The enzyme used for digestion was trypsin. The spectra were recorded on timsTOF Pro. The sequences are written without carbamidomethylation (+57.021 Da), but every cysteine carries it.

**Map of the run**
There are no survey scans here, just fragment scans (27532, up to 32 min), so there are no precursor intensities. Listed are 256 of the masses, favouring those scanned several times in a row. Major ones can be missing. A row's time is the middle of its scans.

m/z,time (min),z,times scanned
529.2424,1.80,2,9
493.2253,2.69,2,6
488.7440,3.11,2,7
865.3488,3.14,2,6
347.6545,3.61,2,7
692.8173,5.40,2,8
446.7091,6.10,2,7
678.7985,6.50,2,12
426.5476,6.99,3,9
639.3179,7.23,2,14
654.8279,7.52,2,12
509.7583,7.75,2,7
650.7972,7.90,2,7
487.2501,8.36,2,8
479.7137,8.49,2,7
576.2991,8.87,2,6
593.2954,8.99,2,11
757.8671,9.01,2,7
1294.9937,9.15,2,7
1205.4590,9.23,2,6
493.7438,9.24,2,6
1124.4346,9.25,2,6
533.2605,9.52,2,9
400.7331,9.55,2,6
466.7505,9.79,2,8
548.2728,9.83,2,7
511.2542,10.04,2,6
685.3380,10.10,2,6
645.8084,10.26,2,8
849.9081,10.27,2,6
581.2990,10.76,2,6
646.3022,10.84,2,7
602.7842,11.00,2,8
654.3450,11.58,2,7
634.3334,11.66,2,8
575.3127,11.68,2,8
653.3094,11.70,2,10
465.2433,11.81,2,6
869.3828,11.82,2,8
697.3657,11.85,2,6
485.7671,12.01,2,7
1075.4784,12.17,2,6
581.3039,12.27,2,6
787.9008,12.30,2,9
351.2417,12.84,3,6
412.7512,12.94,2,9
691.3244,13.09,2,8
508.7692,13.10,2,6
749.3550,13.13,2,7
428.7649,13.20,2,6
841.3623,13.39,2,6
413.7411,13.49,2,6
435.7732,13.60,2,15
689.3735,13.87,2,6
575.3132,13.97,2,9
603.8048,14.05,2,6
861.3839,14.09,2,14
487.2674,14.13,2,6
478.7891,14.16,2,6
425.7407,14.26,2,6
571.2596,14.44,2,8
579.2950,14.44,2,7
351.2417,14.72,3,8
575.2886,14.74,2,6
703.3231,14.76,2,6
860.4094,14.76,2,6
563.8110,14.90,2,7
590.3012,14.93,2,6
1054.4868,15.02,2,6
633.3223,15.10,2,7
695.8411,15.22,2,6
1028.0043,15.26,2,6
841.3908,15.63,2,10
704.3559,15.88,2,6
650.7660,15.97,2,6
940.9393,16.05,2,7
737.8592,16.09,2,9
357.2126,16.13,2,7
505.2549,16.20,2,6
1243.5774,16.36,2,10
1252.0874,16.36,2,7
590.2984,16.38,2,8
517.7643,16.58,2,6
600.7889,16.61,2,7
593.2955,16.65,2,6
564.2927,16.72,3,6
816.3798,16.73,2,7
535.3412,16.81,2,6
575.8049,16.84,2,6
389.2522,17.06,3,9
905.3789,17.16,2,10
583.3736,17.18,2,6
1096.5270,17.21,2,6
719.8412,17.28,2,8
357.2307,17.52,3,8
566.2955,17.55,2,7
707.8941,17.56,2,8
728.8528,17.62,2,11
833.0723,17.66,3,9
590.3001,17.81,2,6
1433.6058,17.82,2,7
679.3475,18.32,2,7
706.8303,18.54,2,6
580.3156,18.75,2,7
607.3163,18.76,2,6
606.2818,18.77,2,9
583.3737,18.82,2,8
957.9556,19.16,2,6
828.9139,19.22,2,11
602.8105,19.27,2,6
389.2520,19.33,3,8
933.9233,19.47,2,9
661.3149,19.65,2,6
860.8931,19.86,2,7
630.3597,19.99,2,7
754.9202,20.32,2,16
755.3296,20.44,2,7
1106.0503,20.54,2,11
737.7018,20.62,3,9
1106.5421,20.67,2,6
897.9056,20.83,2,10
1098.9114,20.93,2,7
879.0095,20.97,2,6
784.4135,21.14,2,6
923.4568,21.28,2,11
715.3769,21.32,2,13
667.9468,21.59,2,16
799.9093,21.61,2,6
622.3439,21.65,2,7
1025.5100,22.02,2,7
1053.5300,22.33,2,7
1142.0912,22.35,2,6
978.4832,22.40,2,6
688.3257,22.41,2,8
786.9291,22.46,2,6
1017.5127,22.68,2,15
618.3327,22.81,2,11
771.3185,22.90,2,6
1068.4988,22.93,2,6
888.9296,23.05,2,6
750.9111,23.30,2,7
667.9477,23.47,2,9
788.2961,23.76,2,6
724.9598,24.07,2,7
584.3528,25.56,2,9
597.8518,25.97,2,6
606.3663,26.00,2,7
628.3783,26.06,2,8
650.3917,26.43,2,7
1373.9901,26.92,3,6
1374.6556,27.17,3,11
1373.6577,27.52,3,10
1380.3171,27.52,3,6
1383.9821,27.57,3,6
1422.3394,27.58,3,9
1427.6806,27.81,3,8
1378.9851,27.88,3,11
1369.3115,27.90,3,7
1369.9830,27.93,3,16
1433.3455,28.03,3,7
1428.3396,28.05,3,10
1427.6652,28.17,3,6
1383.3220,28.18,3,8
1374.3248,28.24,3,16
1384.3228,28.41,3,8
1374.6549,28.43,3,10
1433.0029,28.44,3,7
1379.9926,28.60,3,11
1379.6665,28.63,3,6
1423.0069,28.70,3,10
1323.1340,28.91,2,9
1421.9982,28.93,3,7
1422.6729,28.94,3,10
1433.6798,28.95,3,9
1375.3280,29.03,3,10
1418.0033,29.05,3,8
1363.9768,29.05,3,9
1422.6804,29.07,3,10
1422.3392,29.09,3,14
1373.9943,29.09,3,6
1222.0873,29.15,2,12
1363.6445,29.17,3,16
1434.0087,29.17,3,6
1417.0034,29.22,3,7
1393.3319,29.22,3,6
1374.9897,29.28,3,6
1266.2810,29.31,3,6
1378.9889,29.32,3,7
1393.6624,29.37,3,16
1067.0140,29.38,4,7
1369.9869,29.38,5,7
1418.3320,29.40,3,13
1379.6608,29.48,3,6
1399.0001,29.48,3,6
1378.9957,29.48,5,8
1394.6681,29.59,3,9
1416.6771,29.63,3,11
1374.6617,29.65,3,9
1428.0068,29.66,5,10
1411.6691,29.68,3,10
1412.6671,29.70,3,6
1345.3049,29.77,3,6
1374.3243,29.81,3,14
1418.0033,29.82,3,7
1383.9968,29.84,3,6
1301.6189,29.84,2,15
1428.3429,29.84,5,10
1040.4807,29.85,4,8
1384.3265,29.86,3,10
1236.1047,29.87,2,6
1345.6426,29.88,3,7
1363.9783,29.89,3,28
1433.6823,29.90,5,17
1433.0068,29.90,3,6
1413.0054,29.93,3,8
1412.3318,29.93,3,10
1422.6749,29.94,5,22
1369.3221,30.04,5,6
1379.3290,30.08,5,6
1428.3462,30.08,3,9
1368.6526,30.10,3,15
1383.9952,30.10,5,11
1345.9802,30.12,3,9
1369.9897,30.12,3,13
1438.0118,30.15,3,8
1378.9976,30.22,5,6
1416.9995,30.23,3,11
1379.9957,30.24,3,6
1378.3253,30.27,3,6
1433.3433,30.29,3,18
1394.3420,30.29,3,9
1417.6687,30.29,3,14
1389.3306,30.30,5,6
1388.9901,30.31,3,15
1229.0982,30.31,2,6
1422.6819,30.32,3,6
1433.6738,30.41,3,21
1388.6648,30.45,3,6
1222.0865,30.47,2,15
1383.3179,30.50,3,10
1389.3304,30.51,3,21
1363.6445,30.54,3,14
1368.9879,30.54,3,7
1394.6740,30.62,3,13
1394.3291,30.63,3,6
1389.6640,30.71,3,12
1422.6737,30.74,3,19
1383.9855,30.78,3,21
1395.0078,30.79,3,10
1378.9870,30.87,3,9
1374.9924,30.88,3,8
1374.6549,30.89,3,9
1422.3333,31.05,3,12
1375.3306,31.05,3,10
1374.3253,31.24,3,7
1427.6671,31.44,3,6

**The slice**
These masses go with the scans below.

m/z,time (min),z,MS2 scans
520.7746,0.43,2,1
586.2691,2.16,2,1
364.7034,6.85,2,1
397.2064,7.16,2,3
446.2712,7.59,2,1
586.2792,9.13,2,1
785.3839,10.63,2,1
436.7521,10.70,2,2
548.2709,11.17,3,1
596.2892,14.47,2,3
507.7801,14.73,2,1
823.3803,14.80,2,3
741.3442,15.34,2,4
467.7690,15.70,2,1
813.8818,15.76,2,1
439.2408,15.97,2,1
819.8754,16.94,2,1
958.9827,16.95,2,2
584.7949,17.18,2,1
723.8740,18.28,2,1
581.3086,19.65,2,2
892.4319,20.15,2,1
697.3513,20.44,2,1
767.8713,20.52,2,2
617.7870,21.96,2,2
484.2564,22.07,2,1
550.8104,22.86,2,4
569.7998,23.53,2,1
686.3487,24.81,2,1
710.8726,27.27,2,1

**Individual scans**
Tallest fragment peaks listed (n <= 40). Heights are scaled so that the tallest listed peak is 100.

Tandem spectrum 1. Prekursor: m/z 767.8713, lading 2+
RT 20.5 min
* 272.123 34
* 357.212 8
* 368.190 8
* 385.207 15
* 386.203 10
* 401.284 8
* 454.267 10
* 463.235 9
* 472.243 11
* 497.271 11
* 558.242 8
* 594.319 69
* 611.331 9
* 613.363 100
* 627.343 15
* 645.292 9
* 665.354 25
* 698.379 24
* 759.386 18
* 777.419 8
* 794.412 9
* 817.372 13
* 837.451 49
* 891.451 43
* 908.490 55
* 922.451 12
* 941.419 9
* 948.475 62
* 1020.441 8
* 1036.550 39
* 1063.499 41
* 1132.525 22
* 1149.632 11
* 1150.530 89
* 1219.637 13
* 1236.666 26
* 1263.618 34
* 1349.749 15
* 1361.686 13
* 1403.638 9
Candidate peptides:
  GDVISDGPEAPHDIL (confidence 99%)
Fragment matches: b3 272.123; a4 357.212; b4 385.207; b5 472.243; y4 497.271; y5 594.319; y6 665.354; y7 794.412; y8 891.451; b10 941.419; y9 948.475; y10 1063.499; y11-H2O 1132.525; y11 1150.530; y12 1263.618; b14 1403.638

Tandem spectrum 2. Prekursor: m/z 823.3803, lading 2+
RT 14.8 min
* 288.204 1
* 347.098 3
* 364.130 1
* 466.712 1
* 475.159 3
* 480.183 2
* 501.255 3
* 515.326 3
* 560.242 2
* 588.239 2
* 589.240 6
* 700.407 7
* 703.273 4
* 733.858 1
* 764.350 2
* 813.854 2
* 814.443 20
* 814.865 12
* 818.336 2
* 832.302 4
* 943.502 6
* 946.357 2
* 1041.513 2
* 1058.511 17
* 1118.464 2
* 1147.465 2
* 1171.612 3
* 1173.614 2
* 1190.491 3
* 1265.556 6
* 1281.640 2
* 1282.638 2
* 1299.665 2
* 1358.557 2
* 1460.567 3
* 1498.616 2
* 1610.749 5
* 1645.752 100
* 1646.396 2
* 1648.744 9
Candidate peptides:
  CGEQLDENGQNLIR (confidence 99%)
Fragment matches: y2 288.204; b3 347.098; b4 475.159; y4 515.326; b5 588.239; y6 700.407; b6 703.273; y7 814.443; parent-NH3++ 814.865; b7 832.302; y8 943.502; b8 946.357; y9-NH3 1041.513; y9 1058.511; y10 1171.612; y11-H2O 1281.640; y11-NH3 1282.638; y11 1299.665; b12 1358.557; parent 1645.752

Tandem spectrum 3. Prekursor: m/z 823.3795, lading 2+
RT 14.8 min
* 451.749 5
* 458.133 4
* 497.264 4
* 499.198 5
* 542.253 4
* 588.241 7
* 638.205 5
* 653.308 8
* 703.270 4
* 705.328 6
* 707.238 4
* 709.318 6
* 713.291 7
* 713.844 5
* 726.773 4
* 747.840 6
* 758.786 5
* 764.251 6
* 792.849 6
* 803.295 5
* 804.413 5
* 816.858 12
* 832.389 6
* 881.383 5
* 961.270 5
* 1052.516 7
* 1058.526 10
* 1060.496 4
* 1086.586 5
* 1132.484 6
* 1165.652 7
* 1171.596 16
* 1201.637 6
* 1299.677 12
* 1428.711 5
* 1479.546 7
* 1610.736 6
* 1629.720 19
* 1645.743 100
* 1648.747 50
The same precursor as scan 2 and at about the same time. The peaks in common include that scan's b5, b6, y9, y10 and y11.
Candidate peptides:
  CGEQLDENGQNLIR (confidence 90%)
Fragment matches: b4-NH3 458.133; b5 588.241; b6 703.270; y9 1058.526; y10 1171.596; y11 1299.677; y12 1428.711

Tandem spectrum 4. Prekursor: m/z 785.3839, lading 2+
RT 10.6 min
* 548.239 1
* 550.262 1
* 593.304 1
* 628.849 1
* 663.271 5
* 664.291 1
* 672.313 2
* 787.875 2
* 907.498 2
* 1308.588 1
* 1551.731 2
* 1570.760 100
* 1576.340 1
Candidate peptides:
  FREDDPSAHLASPK (confidence 60%)
Fragment matches: b4 548.239; b5 663.271; y9 907.498; b12-H2O 1308.588

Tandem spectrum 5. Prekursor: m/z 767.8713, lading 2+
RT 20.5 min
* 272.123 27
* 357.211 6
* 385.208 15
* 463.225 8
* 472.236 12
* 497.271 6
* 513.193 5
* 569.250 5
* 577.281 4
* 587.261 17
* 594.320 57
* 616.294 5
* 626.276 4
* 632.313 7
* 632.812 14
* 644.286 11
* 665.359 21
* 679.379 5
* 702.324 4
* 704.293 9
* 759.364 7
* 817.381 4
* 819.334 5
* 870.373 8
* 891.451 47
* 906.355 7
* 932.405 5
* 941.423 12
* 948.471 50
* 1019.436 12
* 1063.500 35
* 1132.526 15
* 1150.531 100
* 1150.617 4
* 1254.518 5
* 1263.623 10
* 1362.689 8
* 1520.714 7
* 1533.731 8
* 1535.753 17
Same precursor as scan 1 and at about the same time. The peaks in common include scan 1's y4, y5, y6, y8, y9, y10, y11 and y12.
Candidate peptides:
  GDVISDGPEAPHDIL (confidence 99%)
Fragment matches: b3 272.123; a4 357.211; b4 385.208; int(PHDI) 463.225; b5 472.236; y4 497.271; b6-H2O 569.250; b6 587.261; y5 594.320; a7 616.294; b7-H2O 626.276; y12++ 632.313; b7 644.286; y6 665.359; b14++ 702.324; parent-NH3++ 759.364; b9 870.373; y8 891.451; b10 941.423; y9 948.471; y10 1063.500; y11-H2O 1132.526; y11 1150.531; y12 1263.623; y13 1362.689

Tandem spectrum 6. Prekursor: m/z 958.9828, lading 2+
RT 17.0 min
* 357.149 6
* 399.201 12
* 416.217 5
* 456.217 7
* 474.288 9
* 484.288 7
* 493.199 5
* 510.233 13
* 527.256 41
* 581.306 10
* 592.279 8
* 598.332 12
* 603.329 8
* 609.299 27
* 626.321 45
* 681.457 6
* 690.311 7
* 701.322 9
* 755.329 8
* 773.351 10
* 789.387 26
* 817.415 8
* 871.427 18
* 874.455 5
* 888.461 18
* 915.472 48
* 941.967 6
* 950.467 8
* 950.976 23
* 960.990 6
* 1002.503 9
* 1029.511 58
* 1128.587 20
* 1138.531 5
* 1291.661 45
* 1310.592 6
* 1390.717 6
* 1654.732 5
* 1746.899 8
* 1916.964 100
Candidate peptides:
  AVNNQVYVNPTNEVIDK (confidence 99%)
Fragment matches: int(NNQ) 357.149; b4 399.201; int(VNNQ) 456.217; y4 474.288; b5-NH3 510.233; b5 527.256; a6 598.332; y5 603.329; b6-NH3 609.299; b6 626.321; b7 789.387; b8-NH3 871.427; b8 888.461; y8 915.472; parent-NH3++ 950.467; b9 1002.503; y9 1029.511; y10 1128.587; y11 1291.661; y12 1390.717; y15 1746.899; parent 1916.964

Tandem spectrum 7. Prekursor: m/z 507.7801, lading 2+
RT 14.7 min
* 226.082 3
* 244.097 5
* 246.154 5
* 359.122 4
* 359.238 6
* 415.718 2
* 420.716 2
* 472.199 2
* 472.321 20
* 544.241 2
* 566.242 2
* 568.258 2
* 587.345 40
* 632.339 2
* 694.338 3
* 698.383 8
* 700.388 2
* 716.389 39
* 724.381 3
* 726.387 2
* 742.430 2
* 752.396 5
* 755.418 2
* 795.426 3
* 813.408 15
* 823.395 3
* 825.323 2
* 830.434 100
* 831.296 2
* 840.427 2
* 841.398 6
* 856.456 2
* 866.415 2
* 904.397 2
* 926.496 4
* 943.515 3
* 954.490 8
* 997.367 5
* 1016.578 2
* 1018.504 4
Candidate peptides:
  ALNEDLIAR (confidence 99%)
Fragment matches: y2 246.154; y3 359.238; y7++ 415.718; int(LNED) 472.199; y4 472.321; y5 587.345; y6-H2O 698.383; y6 716.389; y7-NH3 813.408; y7 830.434; y8-NH3 926.496; y8 943.515

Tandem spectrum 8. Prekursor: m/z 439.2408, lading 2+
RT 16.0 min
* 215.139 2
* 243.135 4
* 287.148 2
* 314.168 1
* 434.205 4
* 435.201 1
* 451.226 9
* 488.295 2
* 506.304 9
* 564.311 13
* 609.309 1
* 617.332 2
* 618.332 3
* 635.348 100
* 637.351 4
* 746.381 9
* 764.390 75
Candidate peptides:
  IEALFRE (confidence 99%)
Fragment matches: a2 215.139; b2 243.135; b3 314.168; y3-NH3 434.205; y3 451.226; int(ALFR) 488.295; y4 564.311; y5-H2O 617.332; y5 635.348; y6-H2O 746.381; y6 764.390

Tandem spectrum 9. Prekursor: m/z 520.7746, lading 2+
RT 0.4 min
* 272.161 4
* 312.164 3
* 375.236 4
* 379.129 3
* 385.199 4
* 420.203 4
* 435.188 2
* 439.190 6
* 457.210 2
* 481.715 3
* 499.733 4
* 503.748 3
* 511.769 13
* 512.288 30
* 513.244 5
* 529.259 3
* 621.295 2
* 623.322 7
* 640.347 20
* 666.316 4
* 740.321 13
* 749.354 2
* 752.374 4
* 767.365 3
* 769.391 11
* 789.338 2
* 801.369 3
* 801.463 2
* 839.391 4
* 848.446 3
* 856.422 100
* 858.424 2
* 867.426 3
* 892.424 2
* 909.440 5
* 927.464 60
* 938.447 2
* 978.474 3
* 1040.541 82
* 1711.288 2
Candidate peptides:
  LASEQHTVR (confidence 99%)
Fragment matches: b3 272.161; y5-NH3++ 312.164; y3 375.236; y6++ 385.199; y7-NH3++ 420.203; parent-H2O++ 511.769; y4 512.288; b5 529.259; y5-NH3 623.322; y5 640.347; b6 666.316; b7-H2O 749.354; b7 767.365; y6 769.391; y7-NH3 839.391; y7 856.422; y8-H2O 909.440; y8 927.464; parent 1040.541

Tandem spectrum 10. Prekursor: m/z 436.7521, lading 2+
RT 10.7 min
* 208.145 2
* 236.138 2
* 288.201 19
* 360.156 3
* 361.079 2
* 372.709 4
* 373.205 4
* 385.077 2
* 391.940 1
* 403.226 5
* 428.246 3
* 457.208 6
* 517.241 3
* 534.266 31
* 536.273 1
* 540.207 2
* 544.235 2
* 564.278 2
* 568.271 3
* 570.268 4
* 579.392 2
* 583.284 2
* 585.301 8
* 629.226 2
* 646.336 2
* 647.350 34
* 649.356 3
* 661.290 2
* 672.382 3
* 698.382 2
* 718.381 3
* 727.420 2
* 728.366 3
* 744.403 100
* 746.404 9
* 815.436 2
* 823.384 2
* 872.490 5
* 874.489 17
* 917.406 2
Candidate peptides:
  KPIMDLR (confidence 99%)
Fragment matches: b2-H2O 208.145; y2 288.201; int(IMD) 360.156; y6++ 372.709; y3 403.226; int(PIMD) 457.208; y4-NH3 517.241; y4 534.266; b5-NH3 568.271; b5 585.301; y5 647.350; b6 698.382; y6 744.403; parent 872.490

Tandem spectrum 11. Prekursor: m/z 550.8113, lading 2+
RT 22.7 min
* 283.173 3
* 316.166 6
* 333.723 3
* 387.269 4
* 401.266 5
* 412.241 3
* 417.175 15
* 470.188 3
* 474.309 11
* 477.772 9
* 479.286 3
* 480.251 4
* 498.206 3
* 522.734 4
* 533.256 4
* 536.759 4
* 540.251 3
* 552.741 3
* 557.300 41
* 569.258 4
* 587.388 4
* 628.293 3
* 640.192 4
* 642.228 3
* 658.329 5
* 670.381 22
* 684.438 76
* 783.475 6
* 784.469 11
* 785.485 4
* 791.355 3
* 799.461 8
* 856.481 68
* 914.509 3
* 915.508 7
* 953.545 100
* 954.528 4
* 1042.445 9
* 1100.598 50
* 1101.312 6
Candidate peptides:
  FPGDPLSVLR (confidence 90%)
Fragment matches: y6-H2O++ 333.723; y3 387.269; b4 417.175; y4 474.309; y5 587.388; y6 684.438; y7 799.461; y8 856.481; y9 953.545; parent 1100.598

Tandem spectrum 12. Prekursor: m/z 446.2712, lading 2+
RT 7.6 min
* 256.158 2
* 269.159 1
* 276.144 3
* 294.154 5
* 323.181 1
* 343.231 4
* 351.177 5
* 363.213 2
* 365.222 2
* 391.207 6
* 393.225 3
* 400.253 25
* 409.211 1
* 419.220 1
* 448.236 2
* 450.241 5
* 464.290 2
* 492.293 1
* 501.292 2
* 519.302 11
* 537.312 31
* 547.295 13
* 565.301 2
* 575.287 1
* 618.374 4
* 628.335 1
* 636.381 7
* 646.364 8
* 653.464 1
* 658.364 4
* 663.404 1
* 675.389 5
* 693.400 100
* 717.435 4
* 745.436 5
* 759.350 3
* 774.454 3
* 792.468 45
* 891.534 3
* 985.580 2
Candidate peptides:
  VVGVHGPVK (confidence 99%)
Fragment matches: y5++ 269.159; int(GVH) 294.154; y3 343.231; int(GVHG) 351.177; int(VHGP) 391.207; int(VGVH) 393.225; y4 400.253; b5 492.293; y5 537.312; y6 636.381; b7 646.364; y7 693.400; a8 717.435; b8 745.436; y8 792.468; parent 891.534

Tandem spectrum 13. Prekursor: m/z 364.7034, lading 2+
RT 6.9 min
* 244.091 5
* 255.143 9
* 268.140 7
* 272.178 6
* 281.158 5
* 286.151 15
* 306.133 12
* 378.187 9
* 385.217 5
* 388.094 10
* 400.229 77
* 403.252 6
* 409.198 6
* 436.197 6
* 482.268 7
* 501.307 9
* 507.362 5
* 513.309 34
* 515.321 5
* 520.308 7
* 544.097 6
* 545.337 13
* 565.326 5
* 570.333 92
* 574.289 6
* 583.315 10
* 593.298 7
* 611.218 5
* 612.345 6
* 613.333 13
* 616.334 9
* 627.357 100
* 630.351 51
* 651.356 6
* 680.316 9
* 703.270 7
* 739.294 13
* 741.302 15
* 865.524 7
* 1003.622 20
Candidate peptides:
  TGGLGAPR (confidence 99%)
Fragment matches: y2-NH3 255.143; y4 400.229; y5 513.309; y6 570.333; y7 627.357

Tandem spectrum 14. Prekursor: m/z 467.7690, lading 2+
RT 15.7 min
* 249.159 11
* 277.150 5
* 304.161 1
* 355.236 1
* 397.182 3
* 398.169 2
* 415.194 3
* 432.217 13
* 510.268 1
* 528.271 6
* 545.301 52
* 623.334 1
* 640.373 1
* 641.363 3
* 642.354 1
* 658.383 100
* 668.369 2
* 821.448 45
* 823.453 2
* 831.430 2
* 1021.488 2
Candidate peptides:
  LYILQER (confidence 99%)
Fragment matches: a2 249.159; b2 277.150; y2 304.161; y3-NH3 415.194; y3 432.217; y4-NH3 528.271; y4 545.301; y5-H2O 640.373; y5-NH3 641.363; y5 658.383; y6 821.448

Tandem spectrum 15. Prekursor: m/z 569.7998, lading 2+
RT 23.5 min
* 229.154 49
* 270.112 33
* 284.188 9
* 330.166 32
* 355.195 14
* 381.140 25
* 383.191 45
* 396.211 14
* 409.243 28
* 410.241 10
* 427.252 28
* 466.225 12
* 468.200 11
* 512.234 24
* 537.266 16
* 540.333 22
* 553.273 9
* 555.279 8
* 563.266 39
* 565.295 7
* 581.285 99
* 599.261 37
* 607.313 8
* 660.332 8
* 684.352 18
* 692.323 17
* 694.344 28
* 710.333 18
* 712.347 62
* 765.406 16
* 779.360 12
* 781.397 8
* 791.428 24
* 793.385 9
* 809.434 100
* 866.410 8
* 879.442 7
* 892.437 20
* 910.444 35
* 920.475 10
Candidate peptides:
  SIEPGDIPTPL (confidence 80%)
Fragment matches: y2 229.154; b3 330.166; int(PGDI) 383.191; y4-H2O 409.243; y4 427.252; b5-H2O 466.225; y5 540.333; int(PGDIPT) 581.285; b6 599.261; a7 684.352; b7-H2O 694.344; b7 712.347; y8-H2O 791.428; y8 809.434; b9-H2O 892.437; b9 910.444; y9-H2O 920.475

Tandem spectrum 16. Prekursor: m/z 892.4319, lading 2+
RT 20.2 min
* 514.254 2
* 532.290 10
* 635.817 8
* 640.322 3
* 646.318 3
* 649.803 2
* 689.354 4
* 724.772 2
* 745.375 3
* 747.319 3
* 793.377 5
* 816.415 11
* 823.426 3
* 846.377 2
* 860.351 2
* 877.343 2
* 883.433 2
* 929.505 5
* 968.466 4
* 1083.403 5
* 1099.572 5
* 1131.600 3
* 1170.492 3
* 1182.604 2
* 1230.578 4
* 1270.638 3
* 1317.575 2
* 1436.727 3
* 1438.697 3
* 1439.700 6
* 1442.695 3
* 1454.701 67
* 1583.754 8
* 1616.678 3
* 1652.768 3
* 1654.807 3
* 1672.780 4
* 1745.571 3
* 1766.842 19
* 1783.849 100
Candidate peptides:
  LSEPSPDELAVNDELR (confidence 90%)
Fragment matches: b5 514.254; y11++ 635.817; y5 646.318; y6 745.375; y7 816.415; parent-H2O++ 883.433; y8 929.505; b9 968.466; y11 1270.638; y13-H2O 1436.727; y13 1454.701; y14 1583.754; y15-H2O 1652.768

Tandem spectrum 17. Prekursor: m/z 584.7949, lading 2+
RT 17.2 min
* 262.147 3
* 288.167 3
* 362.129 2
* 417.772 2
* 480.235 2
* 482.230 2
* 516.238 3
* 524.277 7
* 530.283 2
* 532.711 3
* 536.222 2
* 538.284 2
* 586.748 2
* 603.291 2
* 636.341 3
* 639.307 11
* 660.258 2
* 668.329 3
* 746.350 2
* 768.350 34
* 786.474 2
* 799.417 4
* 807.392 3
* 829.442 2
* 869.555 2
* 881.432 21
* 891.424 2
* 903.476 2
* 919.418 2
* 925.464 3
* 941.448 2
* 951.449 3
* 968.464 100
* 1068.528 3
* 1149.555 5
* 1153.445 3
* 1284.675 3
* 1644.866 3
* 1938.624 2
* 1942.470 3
Candidate peptides:
  TVSLEDYVSR (confidence 99%)
Fragment matches: y2 262.147; y4 524.277; b5 530.283; y5 639.307; y6 768.350; y7 881.432; y8 968.464

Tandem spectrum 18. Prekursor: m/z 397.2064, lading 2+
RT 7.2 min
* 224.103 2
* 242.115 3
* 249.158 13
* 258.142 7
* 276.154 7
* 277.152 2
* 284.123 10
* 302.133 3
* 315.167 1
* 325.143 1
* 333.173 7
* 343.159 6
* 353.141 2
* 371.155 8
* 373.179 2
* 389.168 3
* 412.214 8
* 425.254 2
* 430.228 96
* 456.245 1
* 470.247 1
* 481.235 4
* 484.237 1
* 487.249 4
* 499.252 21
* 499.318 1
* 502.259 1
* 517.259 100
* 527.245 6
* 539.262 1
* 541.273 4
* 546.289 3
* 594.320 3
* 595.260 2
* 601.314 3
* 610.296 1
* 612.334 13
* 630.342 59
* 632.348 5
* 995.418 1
Candidate peptides:
  YLSPGEK (confidence 99%)
Fragment matches: a2 249.158; y2-H2O 258.142; y2 276.154; b2 277.152; int(PGE) 284.123; y3-H2O 315.167; y3 333.173; int(SPGE) 371.155; y4-H2O 412.214; y4 430.228; y5-H2O 499.252; y5 517.259; y6-H2O 612.334; y6 630.342

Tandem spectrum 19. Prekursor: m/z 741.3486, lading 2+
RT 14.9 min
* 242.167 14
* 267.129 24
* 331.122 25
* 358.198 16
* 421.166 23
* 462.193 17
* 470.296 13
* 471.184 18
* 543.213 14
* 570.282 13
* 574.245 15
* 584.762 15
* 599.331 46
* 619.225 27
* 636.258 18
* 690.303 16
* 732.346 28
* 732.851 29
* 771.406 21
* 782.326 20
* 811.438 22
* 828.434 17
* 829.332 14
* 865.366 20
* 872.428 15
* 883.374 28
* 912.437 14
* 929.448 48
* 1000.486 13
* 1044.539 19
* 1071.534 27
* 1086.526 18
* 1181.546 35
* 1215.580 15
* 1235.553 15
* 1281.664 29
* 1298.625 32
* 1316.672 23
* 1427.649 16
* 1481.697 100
Candidate peptides:
  LKDLETQSQDGTF (confidence 55%)
Fragment matches: y2 267.129; int(SQD) 331.122; y4-H2O 421.166; b4 470.296; b5 599.331; y6-H2O 636.258; parent-H2O++ 732.346; parent-NH3++ 732.851; y7 782.326; b7 828.434; y8-H2O 865.366; y8 883.374; b11 1215.580; b12-H2O 1298.625; parent 1481.697

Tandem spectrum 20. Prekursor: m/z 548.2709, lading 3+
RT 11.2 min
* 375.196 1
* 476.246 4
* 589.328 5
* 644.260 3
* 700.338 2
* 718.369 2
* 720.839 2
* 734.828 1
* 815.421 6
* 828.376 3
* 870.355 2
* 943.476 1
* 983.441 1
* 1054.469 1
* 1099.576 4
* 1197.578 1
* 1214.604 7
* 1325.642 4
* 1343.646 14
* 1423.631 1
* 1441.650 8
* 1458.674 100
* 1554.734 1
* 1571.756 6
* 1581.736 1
Candidate peptides:
  AIDEDRQPELTAER (confidence 99%)
Fragment matches: y3 375.196; y4 476.246; y5 589.328; y6 718.369; y12-H2O++ 720.839; y7 815.421; b7 828.376; y8 943.476; b9 1054.469; y9 1099.576; y10-NH3 1197.578; y10 1214.604; y11-H2O 1325.642; y11 1343.646; y12-NH3 1441.650; y12 1458.674; y13-NH3 1554.734; y13 1571.756

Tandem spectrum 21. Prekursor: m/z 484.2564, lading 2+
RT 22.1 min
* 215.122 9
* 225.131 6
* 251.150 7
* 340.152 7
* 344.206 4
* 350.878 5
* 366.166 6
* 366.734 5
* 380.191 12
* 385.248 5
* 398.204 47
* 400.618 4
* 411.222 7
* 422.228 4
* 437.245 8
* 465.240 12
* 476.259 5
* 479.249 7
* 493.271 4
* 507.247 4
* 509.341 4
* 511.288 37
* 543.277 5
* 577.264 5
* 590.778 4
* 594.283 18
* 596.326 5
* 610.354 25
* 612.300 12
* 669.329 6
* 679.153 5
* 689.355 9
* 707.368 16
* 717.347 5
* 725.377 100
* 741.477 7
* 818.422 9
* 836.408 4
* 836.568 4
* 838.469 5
Candidate peptides:
  ELDVLHEL (confidence 99%)
Fragment matches: int(LH) 251.150; b3-H2O 340.152; y3-H2O 380.191; y3 398.204; y4-H2O 493.271; y4 511.288; y5 610.354; b6-H2O 689.355; b6 707.368; y6 725.377; b7 836.408; y7 838.469

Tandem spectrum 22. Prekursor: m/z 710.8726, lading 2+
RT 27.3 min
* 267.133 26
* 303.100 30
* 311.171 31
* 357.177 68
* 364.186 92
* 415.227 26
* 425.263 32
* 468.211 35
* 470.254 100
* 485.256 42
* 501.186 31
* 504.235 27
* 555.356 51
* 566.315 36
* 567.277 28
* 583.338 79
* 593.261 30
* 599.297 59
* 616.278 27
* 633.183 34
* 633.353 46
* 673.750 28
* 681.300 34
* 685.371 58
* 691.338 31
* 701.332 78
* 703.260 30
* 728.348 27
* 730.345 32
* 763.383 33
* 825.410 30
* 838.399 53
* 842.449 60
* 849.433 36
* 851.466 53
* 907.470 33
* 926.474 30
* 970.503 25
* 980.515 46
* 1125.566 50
Candidate peptides:
  LNELLEFPTPFT (confidence 60%)
Fragment matches: y2 267.133; b3 357.177; y3 364.186; b4 470.254; int(ELLE) 485.256; b5-NH3 566.315; b5 583.338; y6-H2O 691.338; y7 838.399

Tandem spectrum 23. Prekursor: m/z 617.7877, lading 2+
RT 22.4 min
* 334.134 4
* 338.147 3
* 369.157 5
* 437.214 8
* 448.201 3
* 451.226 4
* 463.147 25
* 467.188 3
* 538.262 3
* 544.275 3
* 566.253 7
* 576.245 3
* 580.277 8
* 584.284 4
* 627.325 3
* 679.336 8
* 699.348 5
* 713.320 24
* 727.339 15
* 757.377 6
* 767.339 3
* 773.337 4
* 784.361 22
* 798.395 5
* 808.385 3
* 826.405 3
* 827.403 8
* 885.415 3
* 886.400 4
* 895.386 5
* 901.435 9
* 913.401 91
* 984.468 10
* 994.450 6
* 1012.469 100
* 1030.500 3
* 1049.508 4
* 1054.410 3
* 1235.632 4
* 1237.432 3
Candidate peptides:
  DAFLEHAEVFG (confidence 98%)
Fragment matches: b3 334.134; int(EHA) 338.147; int(HAEV) 437.214; b8-H2O++ 448.201; y4 451.226; int(EHAE) 467.188; b10++ 580.277; b6 713.320; b7 784.361; b8-H2O 895.386; y8 901.435; b8 913.401; a9 984.468; b9-H2O 994.450; b9 1012.469; y9-H2O 1030.500

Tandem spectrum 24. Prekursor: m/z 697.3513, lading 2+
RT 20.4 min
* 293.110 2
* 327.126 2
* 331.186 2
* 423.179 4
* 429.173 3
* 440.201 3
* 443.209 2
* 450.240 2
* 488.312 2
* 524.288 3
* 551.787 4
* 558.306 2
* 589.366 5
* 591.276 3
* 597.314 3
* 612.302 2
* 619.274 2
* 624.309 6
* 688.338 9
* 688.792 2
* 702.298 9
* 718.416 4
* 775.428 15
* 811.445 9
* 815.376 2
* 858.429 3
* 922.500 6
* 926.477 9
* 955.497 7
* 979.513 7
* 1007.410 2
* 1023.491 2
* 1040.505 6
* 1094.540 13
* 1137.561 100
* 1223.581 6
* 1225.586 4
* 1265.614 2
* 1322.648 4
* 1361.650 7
Candidate peptides:
  AVEDGFGETLLSR (confidence 99%)
Fragment matches: y4 488.312; y5 589.366; a6 591.276; y11++ 612.302; b6 619.274; parent-H2O++ 688.338; y6 718.416; y7 775.428; y8 922.500; y9 979.513; y10 1094.540; y11 1223.581; y12 1322.648

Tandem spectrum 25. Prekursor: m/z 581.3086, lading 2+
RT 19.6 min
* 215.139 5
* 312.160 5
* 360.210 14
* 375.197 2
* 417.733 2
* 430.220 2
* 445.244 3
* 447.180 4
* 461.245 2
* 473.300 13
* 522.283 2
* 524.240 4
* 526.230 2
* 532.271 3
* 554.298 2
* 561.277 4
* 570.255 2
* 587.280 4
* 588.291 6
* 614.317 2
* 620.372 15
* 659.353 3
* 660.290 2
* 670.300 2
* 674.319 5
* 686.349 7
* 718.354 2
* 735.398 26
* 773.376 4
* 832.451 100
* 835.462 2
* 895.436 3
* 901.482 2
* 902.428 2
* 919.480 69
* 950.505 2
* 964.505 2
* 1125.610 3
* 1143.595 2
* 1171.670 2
Candidate peptides:
  EISPDFINVK (confidence 99%)
Fragment matches: a2 215.139; int(FIN) 375.197; y4 473.300; int(PDFIN) 587.280; y5 620.372; int(PDFINV) 686.349; y6 735.398; y7 832.451; y8 919.480

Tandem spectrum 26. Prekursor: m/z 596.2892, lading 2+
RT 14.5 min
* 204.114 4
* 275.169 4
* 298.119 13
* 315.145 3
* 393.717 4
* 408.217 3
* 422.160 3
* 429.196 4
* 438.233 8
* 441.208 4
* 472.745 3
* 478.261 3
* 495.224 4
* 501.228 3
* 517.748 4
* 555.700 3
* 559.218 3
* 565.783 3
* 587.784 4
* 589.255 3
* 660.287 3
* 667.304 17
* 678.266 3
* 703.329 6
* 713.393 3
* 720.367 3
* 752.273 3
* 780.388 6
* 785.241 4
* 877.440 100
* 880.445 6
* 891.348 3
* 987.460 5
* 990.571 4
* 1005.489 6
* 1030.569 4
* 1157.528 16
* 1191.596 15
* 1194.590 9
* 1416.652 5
Candidate peptides:
  WQPINDYGAK (confidence 99%)
Fragment matches: y3 275.169; b2-NH3 298.119; b2 315.145; y4 438.233; parent-NH3++ 587.784; y6 667.304; y7 780.388; y8 877.440; y9 1005.489

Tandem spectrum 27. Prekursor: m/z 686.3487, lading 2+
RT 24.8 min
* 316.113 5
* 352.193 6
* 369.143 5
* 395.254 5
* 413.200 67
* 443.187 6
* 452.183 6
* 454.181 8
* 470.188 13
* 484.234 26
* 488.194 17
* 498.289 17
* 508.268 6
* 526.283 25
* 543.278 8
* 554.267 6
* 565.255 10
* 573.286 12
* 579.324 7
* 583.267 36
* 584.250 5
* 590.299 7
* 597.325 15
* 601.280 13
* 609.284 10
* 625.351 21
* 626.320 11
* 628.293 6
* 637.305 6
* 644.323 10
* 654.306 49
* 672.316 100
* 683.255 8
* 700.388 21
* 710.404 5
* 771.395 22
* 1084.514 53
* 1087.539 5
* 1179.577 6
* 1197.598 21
Candidate peptides:
  EGEATLAPSLDLVG (confidence 90%)
Fragment matches: b3 316.113; b4-H2O 369.143; int(PSLD) 413.200; b5-H2O 470.188; b5 488.194; y5-H2O 498.289; int(PSLDL) 526.283; a6 573.286; b6-H2O 583.267; b6 601.280; int(PSLDLV) 625.351; a7 644.323; b7-H2O 654.306; b7 672.316; y7 700.388; b11 1084.514; b12-H2O 1179.577; b12 1197.598

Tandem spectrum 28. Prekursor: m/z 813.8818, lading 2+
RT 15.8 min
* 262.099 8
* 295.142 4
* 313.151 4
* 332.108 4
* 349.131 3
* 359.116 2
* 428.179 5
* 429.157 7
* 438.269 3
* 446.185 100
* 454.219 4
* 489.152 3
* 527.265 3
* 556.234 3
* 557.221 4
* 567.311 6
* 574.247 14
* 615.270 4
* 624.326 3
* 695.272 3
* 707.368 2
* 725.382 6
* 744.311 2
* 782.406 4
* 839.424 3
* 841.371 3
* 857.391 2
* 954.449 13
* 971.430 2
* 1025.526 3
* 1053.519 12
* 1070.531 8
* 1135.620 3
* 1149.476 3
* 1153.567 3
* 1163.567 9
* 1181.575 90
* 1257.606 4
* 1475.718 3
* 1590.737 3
Candidate peptides:
  LPQVEGTGGDVQPSQD (confidence 99%)
Fragment matches: y2 262.099; int(QPS) 313.151; y3-NH3 332.108; y3 349.131; y4-H2O 428.179; y4-NH3 429.157; b4 438.269; y4 446.185; y5-H2O 556.234; y5-NH3 557.221; b5 567.311; y5 574.247; b6 624.326; b7-H2O 707.368; b7 725.382; b8 782.406; b9 839.424; b10 954.449; a11 1025.526; b11 1053.519; b12-H2O 1163.567; b12 1181.575; b15-H2O 1475.718

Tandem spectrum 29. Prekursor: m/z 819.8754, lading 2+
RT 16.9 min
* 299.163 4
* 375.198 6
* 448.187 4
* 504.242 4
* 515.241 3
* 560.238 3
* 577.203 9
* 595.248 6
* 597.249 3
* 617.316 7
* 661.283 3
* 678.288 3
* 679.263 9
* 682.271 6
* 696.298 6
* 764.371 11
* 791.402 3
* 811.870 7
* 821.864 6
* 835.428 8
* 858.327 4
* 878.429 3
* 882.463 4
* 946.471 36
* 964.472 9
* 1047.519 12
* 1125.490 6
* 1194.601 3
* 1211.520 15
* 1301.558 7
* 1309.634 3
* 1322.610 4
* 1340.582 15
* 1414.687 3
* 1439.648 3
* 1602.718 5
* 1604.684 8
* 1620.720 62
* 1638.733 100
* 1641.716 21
Candidate peptides:
  QAVESCEAFLEAER (confidence 99%)
Fragment matches: y3 375.198; y4 504.242; b5 515.241; y5 617.316; y7 835.428; b8-NH3 858.327; y8-H2O 946.471; y8 964.472; y10 1211.520; y11 1340.582; y12 1439.648; parent 1638.733

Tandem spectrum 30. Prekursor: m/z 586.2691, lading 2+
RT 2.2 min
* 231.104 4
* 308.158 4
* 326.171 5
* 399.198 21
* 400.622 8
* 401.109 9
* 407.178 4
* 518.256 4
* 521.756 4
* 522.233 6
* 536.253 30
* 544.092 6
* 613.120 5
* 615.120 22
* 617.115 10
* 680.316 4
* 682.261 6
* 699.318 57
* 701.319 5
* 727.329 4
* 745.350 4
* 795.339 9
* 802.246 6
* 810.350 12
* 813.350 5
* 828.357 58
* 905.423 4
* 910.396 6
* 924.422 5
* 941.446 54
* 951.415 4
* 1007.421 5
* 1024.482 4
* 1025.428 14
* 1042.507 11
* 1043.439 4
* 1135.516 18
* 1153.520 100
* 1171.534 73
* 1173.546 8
Candidate peptides:
  ETLEYHHDK (confidence 99%)
Fragment matches: b3-H2O 326.171; y3 399.198; y4-H2O 518.256; y8++ 521.756; y4 536.253; y5 699.318; y6-H2O 810.350; y6 828.357; b7 910.396; y7-NH3 924.422; y7 941.446; b8-H2O 1007.421; y8-H2O 1024.482; b8 1025.428; y8 1042.507; parent 1171.534

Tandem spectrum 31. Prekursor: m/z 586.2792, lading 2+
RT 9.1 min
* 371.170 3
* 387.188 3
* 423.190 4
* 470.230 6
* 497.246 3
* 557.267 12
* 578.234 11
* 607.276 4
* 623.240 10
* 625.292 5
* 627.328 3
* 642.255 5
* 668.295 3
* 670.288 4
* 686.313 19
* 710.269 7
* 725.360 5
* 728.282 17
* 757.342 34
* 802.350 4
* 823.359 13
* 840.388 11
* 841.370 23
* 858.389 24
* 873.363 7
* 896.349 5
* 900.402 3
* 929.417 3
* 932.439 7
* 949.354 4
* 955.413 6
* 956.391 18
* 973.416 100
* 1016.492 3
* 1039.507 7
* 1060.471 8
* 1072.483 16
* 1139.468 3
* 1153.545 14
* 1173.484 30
Candidate peptides:
  VVDTAESHSLN (confidence 99%)
Fragment matches: int(VDTA) 387.188; y4 470.230; y5 557.267; y6-H2O 668.295; y6 686.313; y7 757.342; y8-H2O 840.388; y8-NH3 841.370; y8 858.389; y9-H2O 955.413; y9-NH3 956.391; y9 973.416; b10 1039.507; y10 1072.483

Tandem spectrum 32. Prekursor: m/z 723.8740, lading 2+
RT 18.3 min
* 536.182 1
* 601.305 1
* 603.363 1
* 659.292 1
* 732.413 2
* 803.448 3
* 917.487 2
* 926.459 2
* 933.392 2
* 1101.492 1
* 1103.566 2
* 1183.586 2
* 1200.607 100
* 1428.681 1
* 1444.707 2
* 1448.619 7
Candidate peptides:
  FVPGENAETLIEK (confidence 99%)
Fragment matches: y5 603.363; y6 732.413; y7 803.448; y8 917.487; y10 1103.566; y11-NH3 1183.586; y11 1200.607

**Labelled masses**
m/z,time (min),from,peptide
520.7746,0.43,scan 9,LASEQHTVR
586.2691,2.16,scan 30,ETLEYHHDK
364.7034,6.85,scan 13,TGGLGAPR
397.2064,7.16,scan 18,YLSPGEK
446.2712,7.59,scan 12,VVGVHGPVK
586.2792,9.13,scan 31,VVDTAESHSLN
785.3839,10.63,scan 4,FREDDPSAHLASPK (uncertain)
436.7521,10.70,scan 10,KPIMDLR
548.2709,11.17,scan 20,AIDEDRQPELTAER
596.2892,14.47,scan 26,WQPINDYGAK
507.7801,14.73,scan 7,ALNEDLIAR
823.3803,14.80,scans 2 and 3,CGEQLDENGQNLIR
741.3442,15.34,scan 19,LKDLETQSQDGTF (uncertain)
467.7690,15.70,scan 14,LYILQER
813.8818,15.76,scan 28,LPQVEGTGGDVQPSQD
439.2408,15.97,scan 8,IEALFRE
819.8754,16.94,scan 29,QAVESCEAFLEAER
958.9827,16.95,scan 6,AVNNQVYVNPTNEVIDK
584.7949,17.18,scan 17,TVSLEDYVSR
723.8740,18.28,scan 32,FVPGENAETLIEK
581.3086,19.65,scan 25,EISPDFINVK
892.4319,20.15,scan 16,LSEPSPDELAVNDELR
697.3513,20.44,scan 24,AVEDGFGETLLSR
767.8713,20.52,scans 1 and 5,GDVISDGPEAPHDIL
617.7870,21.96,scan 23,DAFLEHAEVFG
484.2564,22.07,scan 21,ELDVLHEL
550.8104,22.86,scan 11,FPGDPLSVLR
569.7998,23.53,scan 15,SIEPGDIPTPL (uncertain)
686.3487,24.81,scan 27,EGEATLAPSLDLVG
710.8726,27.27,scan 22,LNELLEFPTPFT (uncertain)